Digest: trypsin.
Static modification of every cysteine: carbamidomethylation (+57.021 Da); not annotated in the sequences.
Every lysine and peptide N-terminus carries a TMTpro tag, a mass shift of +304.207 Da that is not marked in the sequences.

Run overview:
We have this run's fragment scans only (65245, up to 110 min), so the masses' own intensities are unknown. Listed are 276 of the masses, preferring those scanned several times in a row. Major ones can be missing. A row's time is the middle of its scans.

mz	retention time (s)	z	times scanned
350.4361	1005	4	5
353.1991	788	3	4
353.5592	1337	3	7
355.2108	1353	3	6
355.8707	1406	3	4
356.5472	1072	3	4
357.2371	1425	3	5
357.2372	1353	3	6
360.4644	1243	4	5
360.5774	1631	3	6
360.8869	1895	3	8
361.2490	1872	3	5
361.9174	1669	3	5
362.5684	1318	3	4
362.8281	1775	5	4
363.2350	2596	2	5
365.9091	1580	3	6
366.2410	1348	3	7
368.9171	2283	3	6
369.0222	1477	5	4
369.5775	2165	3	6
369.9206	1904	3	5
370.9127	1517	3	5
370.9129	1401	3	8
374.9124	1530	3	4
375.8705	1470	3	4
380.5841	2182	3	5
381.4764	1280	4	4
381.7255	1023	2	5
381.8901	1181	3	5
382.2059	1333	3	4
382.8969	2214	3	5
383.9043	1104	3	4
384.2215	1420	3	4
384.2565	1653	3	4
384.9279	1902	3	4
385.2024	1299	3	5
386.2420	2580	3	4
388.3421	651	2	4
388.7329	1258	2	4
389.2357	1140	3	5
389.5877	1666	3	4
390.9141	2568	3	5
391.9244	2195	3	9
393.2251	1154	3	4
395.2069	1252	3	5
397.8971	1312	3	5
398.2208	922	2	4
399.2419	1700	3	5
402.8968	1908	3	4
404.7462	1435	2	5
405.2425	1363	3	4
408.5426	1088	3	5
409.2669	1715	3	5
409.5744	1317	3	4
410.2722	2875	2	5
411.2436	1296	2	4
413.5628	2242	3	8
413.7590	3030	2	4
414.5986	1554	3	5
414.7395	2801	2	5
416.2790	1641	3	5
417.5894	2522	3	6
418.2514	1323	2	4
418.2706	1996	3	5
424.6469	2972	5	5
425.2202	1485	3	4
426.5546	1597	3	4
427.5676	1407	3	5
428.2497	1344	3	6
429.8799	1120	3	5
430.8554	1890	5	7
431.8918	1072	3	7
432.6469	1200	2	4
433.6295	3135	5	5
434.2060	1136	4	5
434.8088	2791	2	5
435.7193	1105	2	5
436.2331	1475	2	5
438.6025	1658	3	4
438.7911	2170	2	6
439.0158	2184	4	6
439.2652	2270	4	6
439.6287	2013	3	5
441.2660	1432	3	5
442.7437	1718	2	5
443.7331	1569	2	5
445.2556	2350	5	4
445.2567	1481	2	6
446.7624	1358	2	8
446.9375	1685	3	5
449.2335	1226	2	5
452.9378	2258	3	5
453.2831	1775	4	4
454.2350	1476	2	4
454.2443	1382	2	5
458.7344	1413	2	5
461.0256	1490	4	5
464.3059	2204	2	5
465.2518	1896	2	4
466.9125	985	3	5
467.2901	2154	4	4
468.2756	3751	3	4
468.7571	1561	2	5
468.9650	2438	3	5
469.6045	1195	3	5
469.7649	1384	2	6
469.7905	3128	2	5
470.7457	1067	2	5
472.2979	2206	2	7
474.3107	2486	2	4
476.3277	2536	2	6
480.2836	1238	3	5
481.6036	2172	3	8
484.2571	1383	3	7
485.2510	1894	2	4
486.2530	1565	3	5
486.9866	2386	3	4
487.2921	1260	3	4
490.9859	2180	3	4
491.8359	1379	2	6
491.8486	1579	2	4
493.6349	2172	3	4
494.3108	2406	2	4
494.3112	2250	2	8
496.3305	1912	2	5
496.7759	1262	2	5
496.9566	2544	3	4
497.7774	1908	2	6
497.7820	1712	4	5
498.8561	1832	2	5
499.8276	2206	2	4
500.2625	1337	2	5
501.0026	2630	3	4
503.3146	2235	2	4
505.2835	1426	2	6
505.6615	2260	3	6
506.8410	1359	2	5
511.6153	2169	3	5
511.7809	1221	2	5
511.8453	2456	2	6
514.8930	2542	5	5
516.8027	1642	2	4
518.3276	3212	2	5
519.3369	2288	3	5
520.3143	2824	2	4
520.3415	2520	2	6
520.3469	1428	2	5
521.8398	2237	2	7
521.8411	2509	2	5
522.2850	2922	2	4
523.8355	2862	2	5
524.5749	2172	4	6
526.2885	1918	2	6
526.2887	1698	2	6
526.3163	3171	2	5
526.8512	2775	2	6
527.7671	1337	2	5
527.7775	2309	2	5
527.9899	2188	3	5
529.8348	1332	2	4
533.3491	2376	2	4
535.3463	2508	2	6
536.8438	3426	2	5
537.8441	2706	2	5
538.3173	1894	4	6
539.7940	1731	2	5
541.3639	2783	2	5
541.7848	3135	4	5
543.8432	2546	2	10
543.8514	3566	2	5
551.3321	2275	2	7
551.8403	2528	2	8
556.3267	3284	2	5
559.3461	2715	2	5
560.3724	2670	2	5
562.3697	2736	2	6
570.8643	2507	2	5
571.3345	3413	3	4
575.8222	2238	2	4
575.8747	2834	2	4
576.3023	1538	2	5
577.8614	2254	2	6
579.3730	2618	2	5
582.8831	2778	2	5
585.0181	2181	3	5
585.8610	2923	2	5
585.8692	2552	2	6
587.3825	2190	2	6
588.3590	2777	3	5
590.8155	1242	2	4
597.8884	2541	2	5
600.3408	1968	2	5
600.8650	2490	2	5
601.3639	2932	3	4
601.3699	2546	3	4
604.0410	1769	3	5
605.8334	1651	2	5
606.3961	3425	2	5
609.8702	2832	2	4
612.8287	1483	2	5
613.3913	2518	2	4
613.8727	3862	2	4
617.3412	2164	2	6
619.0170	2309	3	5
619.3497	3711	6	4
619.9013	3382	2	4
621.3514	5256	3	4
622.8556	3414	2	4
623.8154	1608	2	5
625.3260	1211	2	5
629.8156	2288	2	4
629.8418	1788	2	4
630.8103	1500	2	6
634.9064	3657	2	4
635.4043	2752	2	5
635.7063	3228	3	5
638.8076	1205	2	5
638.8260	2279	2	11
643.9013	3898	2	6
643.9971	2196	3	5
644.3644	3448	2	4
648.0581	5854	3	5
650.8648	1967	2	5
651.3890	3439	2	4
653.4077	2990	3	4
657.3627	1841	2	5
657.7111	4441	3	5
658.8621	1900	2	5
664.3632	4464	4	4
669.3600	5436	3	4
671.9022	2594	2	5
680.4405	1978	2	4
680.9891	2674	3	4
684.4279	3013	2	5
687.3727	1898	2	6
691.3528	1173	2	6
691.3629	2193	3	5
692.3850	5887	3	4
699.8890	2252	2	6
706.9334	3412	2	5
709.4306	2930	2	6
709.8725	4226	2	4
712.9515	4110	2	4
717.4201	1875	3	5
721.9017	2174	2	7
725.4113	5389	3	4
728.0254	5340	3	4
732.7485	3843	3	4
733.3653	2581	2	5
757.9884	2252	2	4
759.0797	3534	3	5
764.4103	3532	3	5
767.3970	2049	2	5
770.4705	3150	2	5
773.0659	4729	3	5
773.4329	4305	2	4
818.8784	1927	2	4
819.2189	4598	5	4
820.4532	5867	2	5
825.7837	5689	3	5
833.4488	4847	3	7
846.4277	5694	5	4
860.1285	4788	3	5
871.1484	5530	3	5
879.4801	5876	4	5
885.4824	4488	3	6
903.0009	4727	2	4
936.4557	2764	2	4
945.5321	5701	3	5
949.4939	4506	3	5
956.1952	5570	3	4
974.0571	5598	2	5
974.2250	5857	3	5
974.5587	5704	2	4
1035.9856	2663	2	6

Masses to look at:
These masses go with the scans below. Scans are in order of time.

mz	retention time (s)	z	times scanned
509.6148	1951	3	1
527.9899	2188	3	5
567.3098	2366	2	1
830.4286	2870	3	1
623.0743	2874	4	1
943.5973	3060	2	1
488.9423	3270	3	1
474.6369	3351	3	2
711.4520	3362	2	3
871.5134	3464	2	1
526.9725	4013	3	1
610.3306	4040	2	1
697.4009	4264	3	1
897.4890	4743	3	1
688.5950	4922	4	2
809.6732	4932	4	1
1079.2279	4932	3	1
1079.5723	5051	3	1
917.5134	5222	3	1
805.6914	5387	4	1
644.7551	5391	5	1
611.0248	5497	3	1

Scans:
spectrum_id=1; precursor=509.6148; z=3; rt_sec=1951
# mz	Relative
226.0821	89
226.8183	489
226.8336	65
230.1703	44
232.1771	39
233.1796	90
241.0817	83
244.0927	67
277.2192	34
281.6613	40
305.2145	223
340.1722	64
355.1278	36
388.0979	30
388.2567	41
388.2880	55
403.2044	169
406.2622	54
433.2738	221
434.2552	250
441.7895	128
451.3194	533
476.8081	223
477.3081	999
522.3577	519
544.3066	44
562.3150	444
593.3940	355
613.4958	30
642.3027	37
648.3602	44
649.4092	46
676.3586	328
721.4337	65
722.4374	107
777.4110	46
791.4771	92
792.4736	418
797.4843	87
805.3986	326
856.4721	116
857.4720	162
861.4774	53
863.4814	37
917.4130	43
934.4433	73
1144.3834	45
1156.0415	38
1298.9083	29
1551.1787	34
Candidates, best first:
1. QQ[Deamidated]NEEAAK, moderate
2. Q[Deamidated]QNEEAAK, very low
Ions assigned, taking the likeliest candidate: 305.2145: intact tag | 433.2738: b1 | 451.3194: y1 | 522.3577: y2 | 544.3066: b2-H2O | 562.3150: b2 | 593.3940: y3 | 648.3602: a3 | 676.3586: b3 | 722.4374: y4 | 777.4110: a4 | 805.3986: b4 | 917.4130: b5-NH3 | 934.4433: b5

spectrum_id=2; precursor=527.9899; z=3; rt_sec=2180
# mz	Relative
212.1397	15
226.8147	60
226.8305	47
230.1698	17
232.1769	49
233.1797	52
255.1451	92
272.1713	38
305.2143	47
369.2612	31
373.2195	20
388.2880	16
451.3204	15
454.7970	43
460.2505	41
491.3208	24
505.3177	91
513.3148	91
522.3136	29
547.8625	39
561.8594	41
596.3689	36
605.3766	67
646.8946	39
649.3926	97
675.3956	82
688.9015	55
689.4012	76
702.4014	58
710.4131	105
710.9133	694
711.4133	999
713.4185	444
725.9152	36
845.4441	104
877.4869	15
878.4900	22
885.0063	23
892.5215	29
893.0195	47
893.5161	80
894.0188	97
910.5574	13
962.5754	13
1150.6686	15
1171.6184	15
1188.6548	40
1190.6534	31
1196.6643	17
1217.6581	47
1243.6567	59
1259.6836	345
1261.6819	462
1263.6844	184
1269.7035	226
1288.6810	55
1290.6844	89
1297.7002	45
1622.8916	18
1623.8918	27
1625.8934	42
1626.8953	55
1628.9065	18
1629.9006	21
Candidates, best first:
1. KGNTISTPR, high
Ions assigned: 255.1451: y2-NH3 | 272.1713: y2 | 305.2143: intact tag | 369.2612: b1²⁺ | 373.2195: y3 | 454.7970: b3²⁺ | 460.2505: y4 | 505.3177: b4²⁺ | 522.3136: parent-NH3³⁺ | 561.8594: b5²⁺ | 596.3689: b6-H2O²⁺ | 605.3766: b6²⁺ | 646.8946: b7-H2O²⁺ | 845.4441: y8

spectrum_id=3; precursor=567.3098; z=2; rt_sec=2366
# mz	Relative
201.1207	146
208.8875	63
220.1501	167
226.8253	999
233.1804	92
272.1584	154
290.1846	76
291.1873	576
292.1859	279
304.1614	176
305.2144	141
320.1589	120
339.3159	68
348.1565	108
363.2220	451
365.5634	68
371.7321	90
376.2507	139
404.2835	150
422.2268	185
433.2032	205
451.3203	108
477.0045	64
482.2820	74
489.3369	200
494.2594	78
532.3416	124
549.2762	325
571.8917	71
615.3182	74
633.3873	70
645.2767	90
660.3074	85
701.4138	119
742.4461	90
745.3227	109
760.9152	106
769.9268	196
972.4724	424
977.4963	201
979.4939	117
Candidates, best first:
1. ALPDEER, high
Ions assigned: 304.1614: y2 | 305.2144: intact tag | 376.2507: b1 | 433.2032: y3 | 489.3369: b2 | 645.2767: y5 | 701.4138: b4

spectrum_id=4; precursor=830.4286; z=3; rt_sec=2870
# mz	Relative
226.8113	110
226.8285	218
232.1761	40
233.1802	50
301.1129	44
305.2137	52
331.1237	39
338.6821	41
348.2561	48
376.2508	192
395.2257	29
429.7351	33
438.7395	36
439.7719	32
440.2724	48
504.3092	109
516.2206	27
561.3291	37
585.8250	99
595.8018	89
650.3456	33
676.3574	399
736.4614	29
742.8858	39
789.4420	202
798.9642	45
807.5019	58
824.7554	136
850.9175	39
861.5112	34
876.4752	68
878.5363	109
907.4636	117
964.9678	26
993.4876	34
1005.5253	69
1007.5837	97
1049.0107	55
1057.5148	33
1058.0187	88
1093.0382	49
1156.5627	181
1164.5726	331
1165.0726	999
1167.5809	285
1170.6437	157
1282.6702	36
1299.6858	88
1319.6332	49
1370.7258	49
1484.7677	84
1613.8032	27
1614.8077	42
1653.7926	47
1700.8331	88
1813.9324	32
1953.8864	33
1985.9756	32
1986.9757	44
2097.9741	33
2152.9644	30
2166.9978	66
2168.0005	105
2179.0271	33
Candidates, best first:
1. AQGDISENAEYEAAKER, very high
Ions assigned: 301.1129: int QGD | 305.2137: intact tag | 331.1237: int SEN | 348.2561: a1 | 376.2508: b1 | 439.7719: y5²⁺ | 504.3092: b2 | 561.3291: b3 | 585.8250: y7²⁺ | 650.3456: y8²⁺ | 676.3574: b4 | 736.4614: y3 | 742.8858: y10²⁺ | 789.4420: b5 | 807.5019: y4 | 824.7554: parent-NH3³⁺ | 850.9175: y12²⁺ | 861.5112: y5-NH3 | 876.4752: b6 | 878.5363: y5 | 907.4636: y13²⁺ | 964.9678: y14²⁺ | 993.4876: y15²⁺ | 1005.5253: b7 | 1007.5837: y6 | 1049.0107: y16-NH3²⁺ | 1057.5148: y16²⁺ | 1170.6437: y7 | 1282.6702: y8-NH3 | 1299.6858: y8 | 1319.6332: b10 | 1370.7258: y9 | 1484.7677: y10 | 1613.8032: y11 | 1614.8077: y11 isotope | 1700.8331: y12 | 1813.9324: y13 | 1985.9756: y15 | 1986.9757: y15 isotope

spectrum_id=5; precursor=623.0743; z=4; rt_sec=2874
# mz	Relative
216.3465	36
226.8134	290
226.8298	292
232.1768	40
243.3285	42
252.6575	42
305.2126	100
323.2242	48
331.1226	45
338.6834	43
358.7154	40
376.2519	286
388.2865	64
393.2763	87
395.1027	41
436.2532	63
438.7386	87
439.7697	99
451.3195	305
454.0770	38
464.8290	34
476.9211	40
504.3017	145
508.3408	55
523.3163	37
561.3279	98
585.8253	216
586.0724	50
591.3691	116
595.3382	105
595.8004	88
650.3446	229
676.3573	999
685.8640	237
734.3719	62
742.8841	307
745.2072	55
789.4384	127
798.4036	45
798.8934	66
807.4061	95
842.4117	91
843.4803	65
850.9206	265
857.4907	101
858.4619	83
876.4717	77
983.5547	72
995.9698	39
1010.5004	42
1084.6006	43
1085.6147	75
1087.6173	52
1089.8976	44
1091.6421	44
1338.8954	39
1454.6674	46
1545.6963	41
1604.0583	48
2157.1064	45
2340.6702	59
The same neutral mass as scan 4, in a different charge state and at about the same time. Recurring here: that scan's b4, b5, b6, y5²⁺, y7²⁺, y8²⁺, y10²⁺ and y12²⁺.
Candidates, best first:
1. AQGDISENAEYEAAKER, very high
Ions assigned: 305.2126: intact tag | 331.1226: int SEN | 376.2519: b1 | 439.7697: y5²⁺ | 561.3279: b3 | 585.8253: y7²⁺ | 650.3446: y8²⁺ | 676.3573: b4 | 685.8640: y9²⁺ | 734.3719: y10-NH3²⁺ | 742.8841: y10²⁺ | 789.4384: b5 | 798.4036: y11-H2O²⁺ | 798.8934: y11-NH3²⁺ | 807.4061: y11²⁺ | 842.4117: y12-NH3²⁺ | 850.9206: y12²⁺ | 858.4619: b6-H2O | 876.4717: b6

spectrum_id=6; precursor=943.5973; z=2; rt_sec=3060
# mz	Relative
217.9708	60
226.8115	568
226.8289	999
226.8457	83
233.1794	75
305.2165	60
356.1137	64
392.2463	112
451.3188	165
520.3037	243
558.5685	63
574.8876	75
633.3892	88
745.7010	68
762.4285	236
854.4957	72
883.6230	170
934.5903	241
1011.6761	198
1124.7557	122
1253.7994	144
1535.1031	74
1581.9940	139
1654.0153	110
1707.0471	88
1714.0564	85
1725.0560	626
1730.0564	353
Candidates, best first:
1. SQIEIQKK, very high
Ions assigned: 392.2463: b1 | 451.3188: y1 | 520.3037: b2 | 633.3892: b3 | 762.4285: b4 | 883.6230: y2 | 934.5903: parent-H2O²⁺ | 1011.6761: y3 | 1124.7557: y4 | 1253.7994: y5

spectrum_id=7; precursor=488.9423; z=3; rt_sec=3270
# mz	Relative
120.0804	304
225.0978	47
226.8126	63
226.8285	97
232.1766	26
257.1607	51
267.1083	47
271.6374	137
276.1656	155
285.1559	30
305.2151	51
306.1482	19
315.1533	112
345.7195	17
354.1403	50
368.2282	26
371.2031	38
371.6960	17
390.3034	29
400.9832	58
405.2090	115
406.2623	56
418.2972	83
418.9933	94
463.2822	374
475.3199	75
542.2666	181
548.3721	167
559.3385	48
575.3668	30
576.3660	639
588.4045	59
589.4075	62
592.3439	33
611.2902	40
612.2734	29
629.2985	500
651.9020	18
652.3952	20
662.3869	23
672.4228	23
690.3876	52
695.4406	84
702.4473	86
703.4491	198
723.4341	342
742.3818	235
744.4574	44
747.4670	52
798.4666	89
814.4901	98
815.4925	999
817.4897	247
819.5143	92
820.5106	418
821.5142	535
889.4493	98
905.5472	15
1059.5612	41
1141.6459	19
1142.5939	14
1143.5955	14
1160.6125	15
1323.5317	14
Candidates, best first:
1. TGLFLSHETR, very high
Ions assigned: 120.0804: imm(F) | 225.0978: int SH | 267.1083: int HE | 271.6374: y4²⁺ | 276.1656: y2 | 305.2151: intact tag | 306.1482: y5-H2O²⁺ | 315.1533: y5²⁺ | 354.1403: int SHE | 371.6960: y6²⁺ | 405.2090: y3 | 406.2623: b1 | 463.2822: b2 | 542.2666: y4 | 548.3721: a3 | 576.3660: b3 | 611.2902: y5-H2O | 612.2734: y5-NH3 | 629.2985: y5 | 695.4406: a4 | 723.4341: b4 | 742.3818: y6 | 889.4493: y7 | 905.5472: b6-H2O | 1059.5612: y9

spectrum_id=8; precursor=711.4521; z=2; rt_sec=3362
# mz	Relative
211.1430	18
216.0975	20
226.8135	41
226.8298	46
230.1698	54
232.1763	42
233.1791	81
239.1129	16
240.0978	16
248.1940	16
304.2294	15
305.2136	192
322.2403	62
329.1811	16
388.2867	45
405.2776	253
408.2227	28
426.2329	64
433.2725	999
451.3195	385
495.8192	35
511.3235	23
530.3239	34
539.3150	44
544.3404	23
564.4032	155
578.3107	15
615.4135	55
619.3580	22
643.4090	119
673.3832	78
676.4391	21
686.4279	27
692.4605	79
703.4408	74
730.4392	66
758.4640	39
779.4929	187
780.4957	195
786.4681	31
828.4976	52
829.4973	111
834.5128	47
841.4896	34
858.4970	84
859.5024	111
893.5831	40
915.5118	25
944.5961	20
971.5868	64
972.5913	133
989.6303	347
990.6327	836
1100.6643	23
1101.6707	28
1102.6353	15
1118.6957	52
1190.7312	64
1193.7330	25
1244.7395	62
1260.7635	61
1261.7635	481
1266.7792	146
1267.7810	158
Candidates, best first:
1. QPLSQIK, very high
Ions assigned: 211.1430: int PL | 216.0975: int SQ | 305.2136: intact tag | 329.1811: int LSQ | 405.2776: a1 | 426.2329: int PLSQ | 433.2725: b1 | 451.3195: y1 | 530.3239: b2 | 539.3150: int PLSQI | 564.4032: y2 | 615.4135: a3 | 643.4090: b3 | 692.4605: y3 | 730.4392: b4 | 779.4929: y4 | 858.4970: b5 | 971.5868: b6 | 989.6303: y6

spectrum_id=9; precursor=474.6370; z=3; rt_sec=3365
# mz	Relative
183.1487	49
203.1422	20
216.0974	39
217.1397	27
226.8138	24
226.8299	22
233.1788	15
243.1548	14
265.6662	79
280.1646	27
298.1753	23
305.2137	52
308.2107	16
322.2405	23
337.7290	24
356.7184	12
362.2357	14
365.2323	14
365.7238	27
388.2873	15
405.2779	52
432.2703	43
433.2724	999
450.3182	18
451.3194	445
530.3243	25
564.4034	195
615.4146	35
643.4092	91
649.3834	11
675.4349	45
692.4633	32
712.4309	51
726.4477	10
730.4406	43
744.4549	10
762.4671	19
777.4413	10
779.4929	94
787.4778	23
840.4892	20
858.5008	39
The same neutral mass as scan 8, at another charge and at about the same time. The peaks in common include scan 8's b2, b3, b4, b5, y1, y2, y3 and y4.
Candidates, best first:
1. QPLSQIK, very high
Ions assigned: 216.0974: int SQ | 280.1646: int PLS-H2O | 298.1753: int PLS | 305.2137: intact tag | 405.2779: a1 | 433.2724: b1 | 451.3194: y1 | 530.3243: b2 | 564.4034: y2 | 615.4146: a3 | 643.4092: b3 | 675.4349: y3-NH3 | 692.4633: y3 | 712.4309: b4-H2O | 730.4406: b4 | 762.4671: y4-NH3 | 779.4929: y4 | 840.4892: b5-H2O | 858.5008: b5

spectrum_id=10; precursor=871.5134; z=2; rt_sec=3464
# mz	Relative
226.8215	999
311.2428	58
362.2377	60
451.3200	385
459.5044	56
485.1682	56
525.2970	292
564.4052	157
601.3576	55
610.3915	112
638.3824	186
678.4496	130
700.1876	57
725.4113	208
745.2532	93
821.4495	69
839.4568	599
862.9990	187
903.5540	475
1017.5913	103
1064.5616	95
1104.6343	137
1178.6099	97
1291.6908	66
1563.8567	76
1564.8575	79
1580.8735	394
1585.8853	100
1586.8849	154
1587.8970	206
Candidates, best first:
1. GYISNPQNLK, high
Ions assigned: 362.2377: b1 | 451.3200: y1 | 525.2970: b2 | 564.4052: y2 | 610.3915: a3 | 638.3824: b3 | 678.4496: y3 | 725.4113: b4 | 821.4495: b5-H2O | 839.4568: b5 | 862.9990: parent-NH3²⁺ | 903.5540: y5 | 1017.5913: y6 | 1064.5616: b7 | 1104.6343: y7 | 1178.6099: b8 | 1291.6908: b9

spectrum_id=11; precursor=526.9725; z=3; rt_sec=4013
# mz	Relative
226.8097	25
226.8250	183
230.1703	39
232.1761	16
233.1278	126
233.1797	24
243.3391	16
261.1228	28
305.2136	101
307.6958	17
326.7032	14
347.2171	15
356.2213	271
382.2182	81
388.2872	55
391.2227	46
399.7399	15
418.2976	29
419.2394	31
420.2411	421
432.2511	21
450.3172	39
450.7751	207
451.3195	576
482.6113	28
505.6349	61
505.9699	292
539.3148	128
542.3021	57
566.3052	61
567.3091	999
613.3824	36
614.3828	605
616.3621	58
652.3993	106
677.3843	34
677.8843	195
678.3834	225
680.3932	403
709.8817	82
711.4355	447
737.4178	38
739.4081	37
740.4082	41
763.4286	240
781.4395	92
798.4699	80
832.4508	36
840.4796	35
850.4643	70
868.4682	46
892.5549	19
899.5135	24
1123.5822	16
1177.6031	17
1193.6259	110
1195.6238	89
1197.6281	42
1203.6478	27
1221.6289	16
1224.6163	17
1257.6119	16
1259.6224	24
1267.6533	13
Candidates, best first:
1. DFITSPYK, very high
Ions assigned: 233.1278: int PY-CO | 261.1228: int PY | 305.2136: intact tag | 307.6958: y2²⁺ | 356.2213: y3²⁺ | 391.2227: y4-NH3²⁺ | 399.7399: y4²⁺ | 420.2411: b1 | 451.3195: y1 | 539.3148: a2 | 567.3091: b2 | 614.3828: y2 | 652.3993: a3 | 680.3932: b3 | 711.4355: y3 | 763.4286: b4-H2O | 781.4395: b4 | 798.4699: y4 | 840.4796: a5 | 850.4643: b5-H2O | 868.4682: b5 | 899.5135: y5

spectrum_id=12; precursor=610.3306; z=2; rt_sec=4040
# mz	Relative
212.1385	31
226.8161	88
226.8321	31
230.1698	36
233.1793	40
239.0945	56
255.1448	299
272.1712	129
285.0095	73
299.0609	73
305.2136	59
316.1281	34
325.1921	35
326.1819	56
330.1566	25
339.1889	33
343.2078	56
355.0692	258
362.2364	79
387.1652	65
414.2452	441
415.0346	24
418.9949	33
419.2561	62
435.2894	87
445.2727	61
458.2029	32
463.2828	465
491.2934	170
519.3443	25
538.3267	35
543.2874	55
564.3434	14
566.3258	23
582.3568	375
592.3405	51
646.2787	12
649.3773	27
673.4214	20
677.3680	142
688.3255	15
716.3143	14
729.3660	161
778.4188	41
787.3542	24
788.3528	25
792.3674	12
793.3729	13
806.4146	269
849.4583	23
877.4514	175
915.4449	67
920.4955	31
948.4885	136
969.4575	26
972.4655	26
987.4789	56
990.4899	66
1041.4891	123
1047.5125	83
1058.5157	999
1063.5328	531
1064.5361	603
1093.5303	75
Candidates, best first:
1. WWEAAPR, very high
Ions assigned: 255.1448: y2-NH3 | 272.1712: y2 | 305.2136: intact tag | 326.1819: y3-NH3 | 343.2078: y3 | 387.1652: int WEA | 414.2452: y4 | 458.2029: int WEAA | 491.2934: b1 | 543.2874: y5 | 649.3773: a2 | 677.3680: b2 | 729.3660: y6 | 778.4188: a3 | 806.4146: b3 | 849.4583: a4 | 877.4514: b4 | 920.4955: a5 | 948.4885: b5

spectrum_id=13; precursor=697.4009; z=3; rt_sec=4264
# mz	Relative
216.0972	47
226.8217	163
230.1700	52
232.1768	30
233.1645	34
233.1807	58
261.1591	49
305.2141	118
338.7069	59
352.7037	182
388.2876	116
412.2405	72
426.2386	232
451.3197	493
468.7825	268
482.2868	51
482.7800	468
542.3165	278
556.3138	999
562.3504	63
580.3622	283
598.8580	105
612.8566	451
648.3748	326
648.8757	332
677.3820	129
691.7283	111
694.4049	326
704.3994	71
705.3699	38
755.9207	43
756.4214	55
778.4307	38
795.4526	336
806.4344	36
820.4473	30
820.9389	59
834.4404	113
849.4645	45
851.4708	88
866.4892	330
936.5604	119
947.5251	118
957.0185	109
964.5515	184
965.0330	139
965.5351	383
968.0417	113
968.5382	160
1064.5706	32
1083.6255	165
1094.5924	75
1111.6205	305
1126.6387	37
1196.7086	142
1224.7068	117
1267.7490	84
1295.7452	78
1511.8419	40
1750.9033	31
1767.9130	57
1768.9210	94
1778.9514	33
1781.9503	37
Candidates, best first:
1. RNEFIFIATNEK, very high
Ions assigned: 216.0972: int TN | 233.1645: int FI-CO | 261.1591: int FI | 305.2141: intact tag | 352.7037: b3²⁺ | 426.2386: b4²⁺ | 451.3197: y1 | 482.7800: b5²⁺ | 556.3138: b6²⁺ | 562.3504: y2-H2O | 580.3622: y2 | 612.8566: b7²⁺ | 648.3748: b8²⁺ | 648.8757: b8²⁺ isotope | 677.3820: y3-NH3 | 691.7283: parent-NH3³⁺ | 694.4049: y3 | 704.3994: b3 | 755.9207: b10²⁺ | 756.4214: b10²⁺ isotope | 778.4307: y4-NH3 | 795.4526: y4 | 806.4344: y11-H2O²⁺ | 820.4473: b11²⁺ | 834.4404: b4-NH3 | 849.4645: y5-NH3 | 851.4708: b4 | 866.4892: y5 | 936.5604: a5 | 947.5251: b5-NH3 | 964.5515: b5 | 1083.6255: a6 | 1094.5924: b6-NH3 | 1111.6205: b6 | 1126.6387: y7 | 1196.7086: a7 | 1224.7068: b7 | 1267.7490: a8 | 1295.7452: b8

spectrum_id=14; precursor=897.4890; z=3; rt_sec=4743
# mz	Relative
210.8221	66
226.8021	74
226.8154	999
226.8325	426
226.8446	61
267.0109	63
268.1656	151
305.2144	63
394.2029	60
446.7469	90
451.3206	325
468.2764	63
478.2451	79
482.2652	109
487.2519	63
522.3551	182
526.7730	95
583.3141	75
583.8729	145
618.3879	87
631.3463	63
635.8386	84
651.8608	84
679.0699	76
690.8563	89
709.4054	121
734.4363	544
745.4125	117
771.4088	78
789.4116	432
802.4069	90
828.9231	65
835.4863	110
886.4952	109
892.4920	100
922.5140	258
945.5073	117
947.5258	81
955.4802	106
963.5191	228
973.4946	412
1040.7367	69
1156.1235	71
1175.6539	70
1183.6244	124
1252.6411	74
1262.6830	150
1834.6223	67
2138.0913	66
Candidates, best first:
1. YYGTPSPLSQVASISTPDAK, very high
Ions assigned: 305.2144: intact tag | 451.3206: y1 | 468.2764: b1 | 522.3551: y2 | 631.3463: b2 | 734.4363: y4 | 745.4125: y12-H2O²⁺ | 771.4088: b4-H2O | 789.4116: b4 | 835.4863: y5 | 922.5140: y6 | 955.4802: b6-H2O | 973.4946: b6 | 1175.6539: y9-H2O | 1183.6244: b8 | 1252.6411: b9-H2O

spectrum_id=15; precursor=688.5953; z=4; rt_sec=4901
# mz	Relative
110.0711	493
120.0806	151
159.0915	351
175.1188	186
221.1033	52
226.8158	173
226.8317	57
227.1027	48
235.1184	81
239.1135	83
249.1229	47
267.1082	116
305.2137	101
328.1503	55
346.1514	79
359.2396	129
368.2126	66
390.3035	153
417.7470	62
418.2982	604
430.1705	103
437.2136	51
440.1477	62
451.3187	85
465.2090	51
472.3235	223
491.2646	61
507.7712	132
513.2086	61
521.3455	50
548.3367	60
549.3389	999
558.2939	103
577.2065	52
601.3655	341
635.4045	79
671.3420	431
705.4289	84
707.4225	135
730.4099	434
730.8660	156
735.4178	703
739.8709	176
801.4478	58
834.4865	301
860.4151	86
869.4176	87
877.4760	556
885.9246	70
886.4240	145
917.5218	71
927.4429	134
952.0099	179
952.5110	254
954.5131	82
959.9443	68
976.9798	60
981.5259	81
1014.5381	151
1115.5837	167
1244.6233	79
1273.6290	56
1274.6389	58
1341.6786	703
Candidates, best first:
1. IMWVM[Oxidation]YEHPETHFEELALR, very high
Ions assigned: 110.0711: imm(H) | 120.0806: imm(F) | 159.0915: imm(W) | 175.1188: y1 | 221.1033: int TH-H2O | 227.1027: int PE | 235.1184: int HP | 239.1135: int TH | 267.1082: int EH | 305.2137: intact tag | 328.1503: int PET | 359.2396: y3 | 390.3035: a1 | 418.2982: b1 | 430.1705: int YEH | 440.1477: int M[Oxidation]YE | 465.2090: int HPET | 472.3235: y4 | 507.7712: y8²⁺ | 521.3455: a2 | 549.3389: b2 | 558.2939: y9²⁺ | 577.2065: int M[Oxidation]YEH | 601.3655: y5 | 671.3420: y11²⁺ | 707.4225: a3 | 730.4099: y6 | 730.8660: y12-H2O²⁺ | 735.4178: b3 | 739.8709: y12²⁺ | 834.4865: b4 | 860.4151: b11-H2O²⁺ | 869.4176: b11²⁺ | 877.4760: y7 | 885.9246: y14²⁺ | 886.4240: y14²⁺ isotope | 917.5218: b5-CH4SO | 981.5259: b5 | 1014.5381: y8 | 1115.5837: y9 | 1244.6233: y10 | 1273.6290: b7 | 1274.6389: b7 isotope | 1341.6786: y11

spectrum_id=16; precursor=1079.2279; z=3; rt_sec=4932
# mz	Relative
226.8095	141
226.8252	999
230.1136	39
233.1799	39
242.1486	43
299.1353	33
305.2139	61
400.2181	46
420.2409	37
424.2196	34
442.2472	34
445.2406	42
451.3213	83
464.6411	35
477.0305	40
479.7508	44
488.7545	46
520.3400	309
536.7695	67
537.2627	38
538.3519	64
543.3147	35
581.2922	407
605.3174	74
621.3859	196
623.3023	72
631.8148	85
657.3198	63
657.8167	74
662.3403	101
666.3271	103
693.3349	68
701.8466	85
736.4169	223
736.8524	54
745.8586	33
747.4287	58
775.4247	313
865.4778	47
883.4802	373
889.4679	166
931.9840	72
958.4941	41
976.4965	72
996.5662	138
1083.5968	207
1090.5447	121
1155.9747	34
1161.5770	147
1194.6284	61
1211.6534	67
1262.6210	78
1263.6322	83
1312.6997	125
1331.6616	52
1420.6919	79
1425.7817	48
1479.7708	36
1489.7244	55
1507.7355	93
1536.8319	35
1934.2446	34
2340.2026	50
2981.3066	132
Candidates, best first:
1. DANGINSNATSASLQLTQTLFDMSK, very high
Ions assigned: 305.2139: intact tag | 400.2181: int ASLQ | 420.2409: b1 | 451.3213: y1 | 520.3400: y2-H2O | 538.3519: y2 | 605.3174: b3 | 662.3403: b4 | 747.4287: a5 | 775.4247: b5 | 889.4679: b6 | 958.4941: b7-H2O | 976.4965: b7 | 1090.5447: b8 | 1161.5770: b9 | 1262.6210: b10 | 1263.6322: b10 isotope | 1331.6616: b11-H2O | 1420.6919: b12 | 1489.7244: b13-H2O | 1507.7355: b13

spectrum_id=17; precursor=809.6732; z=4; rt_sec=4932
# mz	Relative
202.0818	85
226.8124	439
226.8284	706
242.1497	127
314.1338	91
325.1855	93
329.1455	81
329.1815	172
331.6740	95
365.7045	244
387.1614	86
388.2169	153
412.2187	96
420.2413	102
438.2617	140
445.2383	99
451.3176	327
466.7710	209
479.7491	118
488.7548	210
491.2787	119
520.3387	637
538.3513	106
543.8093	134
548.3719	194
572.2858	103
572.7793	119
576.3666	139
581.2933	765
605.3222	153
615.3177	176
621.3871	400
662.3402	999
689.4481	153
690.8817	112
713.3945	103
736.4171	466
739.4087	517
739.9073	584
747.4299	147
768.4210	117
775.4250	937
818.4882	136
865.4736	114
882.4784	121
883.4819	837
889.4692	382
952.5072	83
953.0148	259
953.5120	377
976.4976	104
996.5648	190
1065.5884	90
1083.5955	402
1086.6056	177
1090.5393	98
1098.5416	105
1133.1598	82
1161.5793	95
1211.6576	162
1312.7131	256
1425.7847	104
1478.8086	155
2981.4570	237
The same neutral mass as scan 16, in a different charge state and at about the same time. Recurring here: that scan's b4, b5, b6, b7, b8, b9, y1 and y2.
Candidates, best first:
1. DANGINSNATSASLQLTQTLFDMSK, high
Ions assigned: 329.1815: int SLQ | 387.1614: int NSNA | 420.2413: b1 | 451.3176: y1 | 491.2787: b2 | 520.3387: y2-H2O | 538.3513: y2 | 605.3222: b3 | 662.3402: b4 | 747.4299: a5 | 775.4250: b5 | 889.4692: b6 | 976.4976: b7 | 1090.5393: b8 | 1161.5793: b9

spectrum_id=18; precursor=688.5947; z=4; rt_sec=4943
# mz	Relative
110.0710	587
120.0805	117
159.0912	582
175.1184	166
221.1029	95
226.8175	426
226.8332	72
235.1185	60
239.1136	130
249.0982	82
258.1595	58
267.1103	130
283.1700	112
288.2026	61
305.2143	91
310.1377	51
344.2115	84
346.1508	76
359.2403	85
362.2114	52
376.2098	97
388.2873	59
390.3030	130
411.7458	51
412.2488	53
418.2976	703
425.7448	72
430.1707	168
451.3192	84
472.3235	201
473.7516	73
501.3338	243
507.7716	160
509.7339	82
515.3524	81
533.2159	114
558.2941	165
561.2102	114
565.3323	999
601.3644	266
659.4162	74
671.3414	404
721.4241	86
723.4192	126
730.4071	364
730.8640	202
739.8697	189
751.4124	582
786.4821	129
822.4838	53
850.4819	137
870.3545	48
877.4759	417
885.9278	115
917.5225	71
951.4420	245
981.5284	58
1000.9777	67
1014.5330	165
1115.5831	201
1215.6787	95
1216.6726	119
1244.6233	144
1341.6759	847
Same precursor as scan 15. A modification may sit on another residue here, which would move the fragments between the two sites. The peaks in common include scan 15's y8²⁺, y9, y9²⁺, y10, y11, y11²⁺, y12²⁺ and y14²⁺.
Candidates, best first:
1. IM[Oxidation]WVMYEHPETHFEELALR, very high
Ions assigned: 110.0710: imm(H) | 120.0805: imm(F) | 159.0912: imm(W) | 175.1184: y1 | 221.1029: int TH-H2O | 235.1185: int HP | 239.1136: int TH | 249.0982: int EH-H2O | 267.1103: int EH | 288.2026: y2 | 305.2143: intact tag | 359.2403: y3 | 390.3030: a1 | 418.2976: b1 | 430.1707: int YEH | 472.3235: y4 | 501.3338: b2-CH4SO | 507.7716: y8²⁺ | 558.2941: y9²⁺ | 561.2102: int MYEH | 565.3323: b2 | 601.3644: y5 | 671.3414: y11²⁺ | 723.4192: a3 | 730.4071: y6 | 730.8640: y12-H2O²⁺ | 739.8697: y12²⁺ | 751.4124: b3 | 786.4821: b4-CH4SO | 822.4838: a4 | 850.4819: b4 | 877.4759: y7 | 885.9278: y14²⁺ | 917.5225: b5-CH4SO | 951.4420: y15²⁺ | 981.5284: b5 | 1000.9777: y16²⁺ | 1014.5330: y8 | 1115.5831: y9 | 1244.6233: y10 | 1341.6759: y11

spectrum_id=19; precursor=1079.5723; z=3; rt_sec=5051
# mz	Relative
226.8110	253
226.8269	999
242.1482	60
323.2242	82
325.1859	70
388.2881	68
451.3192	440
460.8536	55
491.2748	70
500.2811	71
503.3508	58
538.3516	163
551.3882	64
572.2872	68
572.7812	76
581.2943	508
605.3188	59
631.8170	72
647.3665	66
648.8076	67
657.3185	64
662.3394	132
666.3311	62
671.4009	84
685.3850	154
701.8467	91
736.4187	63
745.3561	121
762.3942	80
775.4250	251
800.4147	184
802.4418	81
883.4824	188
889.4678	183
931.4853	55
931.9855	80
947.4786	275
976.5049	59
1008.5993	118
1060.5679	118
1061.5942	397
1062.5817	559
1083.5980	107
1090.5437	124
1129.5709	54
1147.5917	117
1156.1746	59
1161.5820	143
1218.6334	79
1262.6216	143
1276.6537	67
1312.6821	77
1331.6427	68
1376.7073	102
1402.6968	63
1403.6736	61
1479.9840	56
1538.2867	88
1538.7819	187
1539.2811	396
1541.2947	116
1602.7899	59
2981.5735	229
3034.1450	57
Candidates, best first:
1. DANGINSNATSASLQLTQTLFDMSK isolated at M+1, high
Ions assigned: 451.3192: y1 | 491.2748: b2 | 538.3516: y2 | 605.3188: b3 | 662.3394: b4 | 775.4250: b5 | 889.4678: b6 | 931.4853: y5 | 976.5049: b7 | 1090.5437: b8 | 1161.5820: b9 | 1262.6216: b10 | 1331.6427: b11-H2O | 1402.6968: b12-H2O | 1403.6736: b12-NH3 | 1602.7899: b14-H2O

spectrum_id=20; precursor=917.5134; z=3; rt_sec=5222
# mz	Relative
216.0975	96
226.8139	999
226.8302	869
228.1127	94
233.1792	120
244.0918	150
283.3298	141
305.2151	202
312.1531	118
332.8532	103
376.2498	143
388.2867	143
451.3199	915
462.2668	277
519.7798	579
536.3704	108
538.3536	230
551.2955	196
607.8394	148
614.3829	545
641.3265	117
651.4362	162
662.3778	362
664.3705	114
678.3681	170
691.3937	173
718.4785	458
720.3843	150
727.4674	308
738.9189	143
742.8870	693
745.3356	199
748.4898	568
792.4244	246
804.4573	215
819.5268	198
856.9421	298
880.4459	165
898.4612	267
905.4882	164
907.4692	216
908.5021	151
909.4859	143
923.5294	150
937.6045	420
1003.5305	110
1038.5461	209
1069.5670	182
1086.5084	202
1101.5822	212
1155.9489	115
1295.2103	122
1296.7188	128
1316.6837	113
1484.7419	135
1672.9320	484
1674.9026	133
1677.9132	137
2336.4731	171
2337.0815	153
Candidates, best first:
1. RFLSDN[Deamidated]GFLEVETPILYK, very high
Ions assigned: 305.2151: intact tag | 451.3199: y1 | 462.2668: b5²⁺ | 519.7798: b6²⁺ | 614.3829: y2 | 678.3681: b9²⁺ | 727.4674: y3 | 742.8870: b10²⁺ | 792.4244: b11²⁺ | 856.9421: b12²⁺ | 898.4612: b13-H2O²⁺ | 907.4692: b13²⁺ | 923.5294: b5 | 937.6045: y5 | 1003.5305: b15-H2O²⁺ | 1038.5461: b6

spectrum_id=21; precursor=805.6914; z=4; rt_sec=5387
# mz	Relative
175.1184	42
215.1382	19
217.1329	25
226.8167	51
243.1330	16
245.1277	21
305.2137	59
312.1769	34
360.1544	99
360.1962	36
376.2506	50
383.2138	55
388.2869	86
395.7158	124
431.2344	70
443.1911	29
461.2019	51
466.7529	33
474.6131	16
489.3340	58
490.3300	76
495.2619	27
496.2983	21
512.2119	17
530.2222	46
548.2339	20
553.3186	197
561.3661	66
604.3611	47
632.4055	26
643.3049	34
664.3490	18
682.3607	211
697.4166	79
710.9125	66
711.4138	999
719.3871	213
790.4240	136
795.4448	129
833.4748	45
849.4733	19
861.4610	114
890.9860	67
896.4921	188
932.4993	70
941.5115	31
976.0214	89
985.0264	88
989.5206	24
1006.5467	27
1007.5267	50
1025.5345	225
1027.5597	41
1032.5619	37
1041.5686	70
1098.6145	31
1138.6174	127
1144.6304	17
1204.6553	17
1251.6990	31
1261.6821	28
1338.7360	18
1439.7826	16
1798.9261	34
Candidates, best first:
1. AIDDAAAGKPFDTSLLETLEGLAHR, very high
Ions assigned: 175.1184: y1 | 215.1382: int TL | 217.1329: int PF-CO | 243.1330: int LE | 245.1277: int PF | 305.2137: intact tag | 312.1769: y2 | 360.1544: int PFD | 376.2506: b1 | 383.2138: y3 | 461.2019: int PFDT | 489.3340: b2 | 490.3300: int GK | 496.2983: y4 | 548.2339: int PFDTS | 553.3186: y5 | 561.3661: int AGK | 604.3611: b3 | 632.4055: int AAGK | 664.3490: y6-H2O | 682.3607: y6 | 711.4138: b9²⁺ | 719.3871: b4 | 790.4240: b5 | 795.4448: y7 | 833.4748: b11²⁺ | 861.4610: b6 | 890.9860: b12²⁺ | 896.4921: y8 | 932.4993: b7 | 941.5115: b13²⁺ | 976.0214: b14-H2O²⁺ | 985.0264: b14²⁺ | 989.5206: b8 | 1007.5267: y9-H2O | 1025.5345: y9 | 1032.5619: b15-H2O²⁺ | 1041.5686: b15²⁺ | 1138.6174: y10 | 1144.6304: y18²⁺ | 1251.6990: y11 | 1338.7360: y12 | 1439.7826: y13 | 1798.9261: y16

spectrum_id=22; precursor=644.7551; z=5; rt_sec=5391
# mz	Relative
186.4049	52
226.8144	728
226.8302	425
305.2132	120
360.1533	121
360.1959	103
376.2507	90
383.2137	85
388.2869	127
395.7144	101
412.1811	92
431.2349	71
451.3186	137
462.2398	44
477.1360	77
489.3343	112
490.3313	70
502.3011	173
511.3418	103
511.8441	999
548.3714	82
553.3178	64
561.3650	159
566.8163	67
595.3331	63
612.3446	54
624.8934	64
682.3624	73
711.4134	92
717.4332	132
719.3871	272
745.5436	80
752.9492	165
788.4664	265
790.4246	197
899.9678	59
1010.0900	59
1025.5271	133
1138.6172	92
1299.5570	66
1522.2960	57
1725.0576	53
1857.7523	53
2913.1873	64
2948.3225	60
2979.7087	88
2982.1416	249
The same neutral mass as scan 21, in a different charge state and at about the same time. Recurring here: scan 21's b4, b5, b9²⁺, y3, y5, y6, y9 and y10.
Candidates, best first:
1. AIDDAAAGKPFDTSLLETLEGLAHR, high
Ions assigned: 305.2132: intact tag | 376.2507: b1 | 383.2137: y3 | 489.3343: b2 | 553.3178: y5 | 682.3624: y6 | 711.4134: b9²⁺ | 719.3871: b4 | 790.4246: b5 | 899.9678: y16²⁺ | 1025.5271: y9 | 1138.6172: y10

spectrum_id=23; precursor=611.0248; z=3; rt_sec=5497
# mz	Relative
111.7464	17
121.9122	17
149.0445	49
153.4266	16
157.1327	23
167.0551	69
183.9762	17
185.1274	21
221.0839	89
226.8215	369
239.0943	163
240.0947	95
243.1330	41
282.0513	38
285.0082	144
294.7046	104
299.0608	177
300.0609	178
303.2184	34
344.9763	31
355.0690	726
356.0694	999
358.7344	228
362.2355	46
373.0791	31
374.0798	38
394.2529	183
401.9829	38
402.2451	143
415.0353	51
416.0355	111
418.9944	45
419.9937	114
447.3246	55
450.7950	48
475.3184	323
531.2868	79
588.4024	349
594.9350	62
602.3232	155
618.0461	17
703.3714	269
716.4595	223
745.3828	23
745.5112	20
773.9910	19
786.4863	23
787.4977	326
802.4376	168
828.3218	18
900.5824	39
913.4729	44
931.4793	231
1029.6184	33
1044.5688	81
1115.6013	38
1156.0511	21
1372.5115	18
Candidates, best first:
1. GIIQAIEVTAEGIGR, very high
Ions assigned: 362.2355: b1 | 402.2451: y4 | 447.3246: a2 | 475.3184: b2 | 531.2868: y5 | 588.4024: b3 | 602.3232: y6 | 703.3714: y7 | 716.4595: b4 | 787.4977: b5 | 802.4376: y8 | 900.5824: b6 | 913.4729: y9-H2O | 931.4793: y9 | 1029.6184: b7 | 1044.5688: y10 | 1115.6013: y11

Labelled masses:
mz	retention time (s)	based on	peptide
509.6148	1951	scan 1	QQ[Deamidated]NEEAAK (site uncertain)
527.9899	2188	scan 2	KGNTISTPR
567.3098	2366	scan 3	ALPDEER
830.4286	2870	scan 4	AQGDISENAEYEAAKER
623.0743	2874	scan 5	AQGDISENAEYEAAKER
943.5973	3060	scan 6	SQIEIQKK
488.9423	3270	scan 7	TGLFLSHETR
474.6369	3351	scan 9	QPLSQIK
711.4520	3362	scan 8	QPLSQIK
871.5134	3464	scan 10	GYISNPQNLK
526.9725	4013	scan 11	DFITSPYK
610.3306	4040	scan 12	WWEAAPR
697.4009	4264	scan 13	RNEFIFIATNEK
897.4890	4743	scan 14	YYGTPSPLSQVASISTPDAK
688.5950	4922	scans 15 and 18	IM[Oxidation]WVMYEHPETHFEELALR
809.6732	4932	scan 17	DANGINSNATSASLQLTQTLFDMSK
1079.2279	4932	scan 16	DANGINSNATSASLQLTQTLFDMSK
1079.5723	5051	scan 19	DANGINSNATSASLQLTQTLFDMSK isolated at M+1
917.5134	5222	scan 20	RFLSDN[Deamidated]GFLEVETPILYK
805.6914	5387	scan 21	AIDDAAAGKPFDTSLLETLEGLAHR
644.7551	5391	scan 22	AIDDAAAGKPFDTSLLETLEGLAHR
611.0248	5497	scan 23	GIIQAIEVTAEGIGR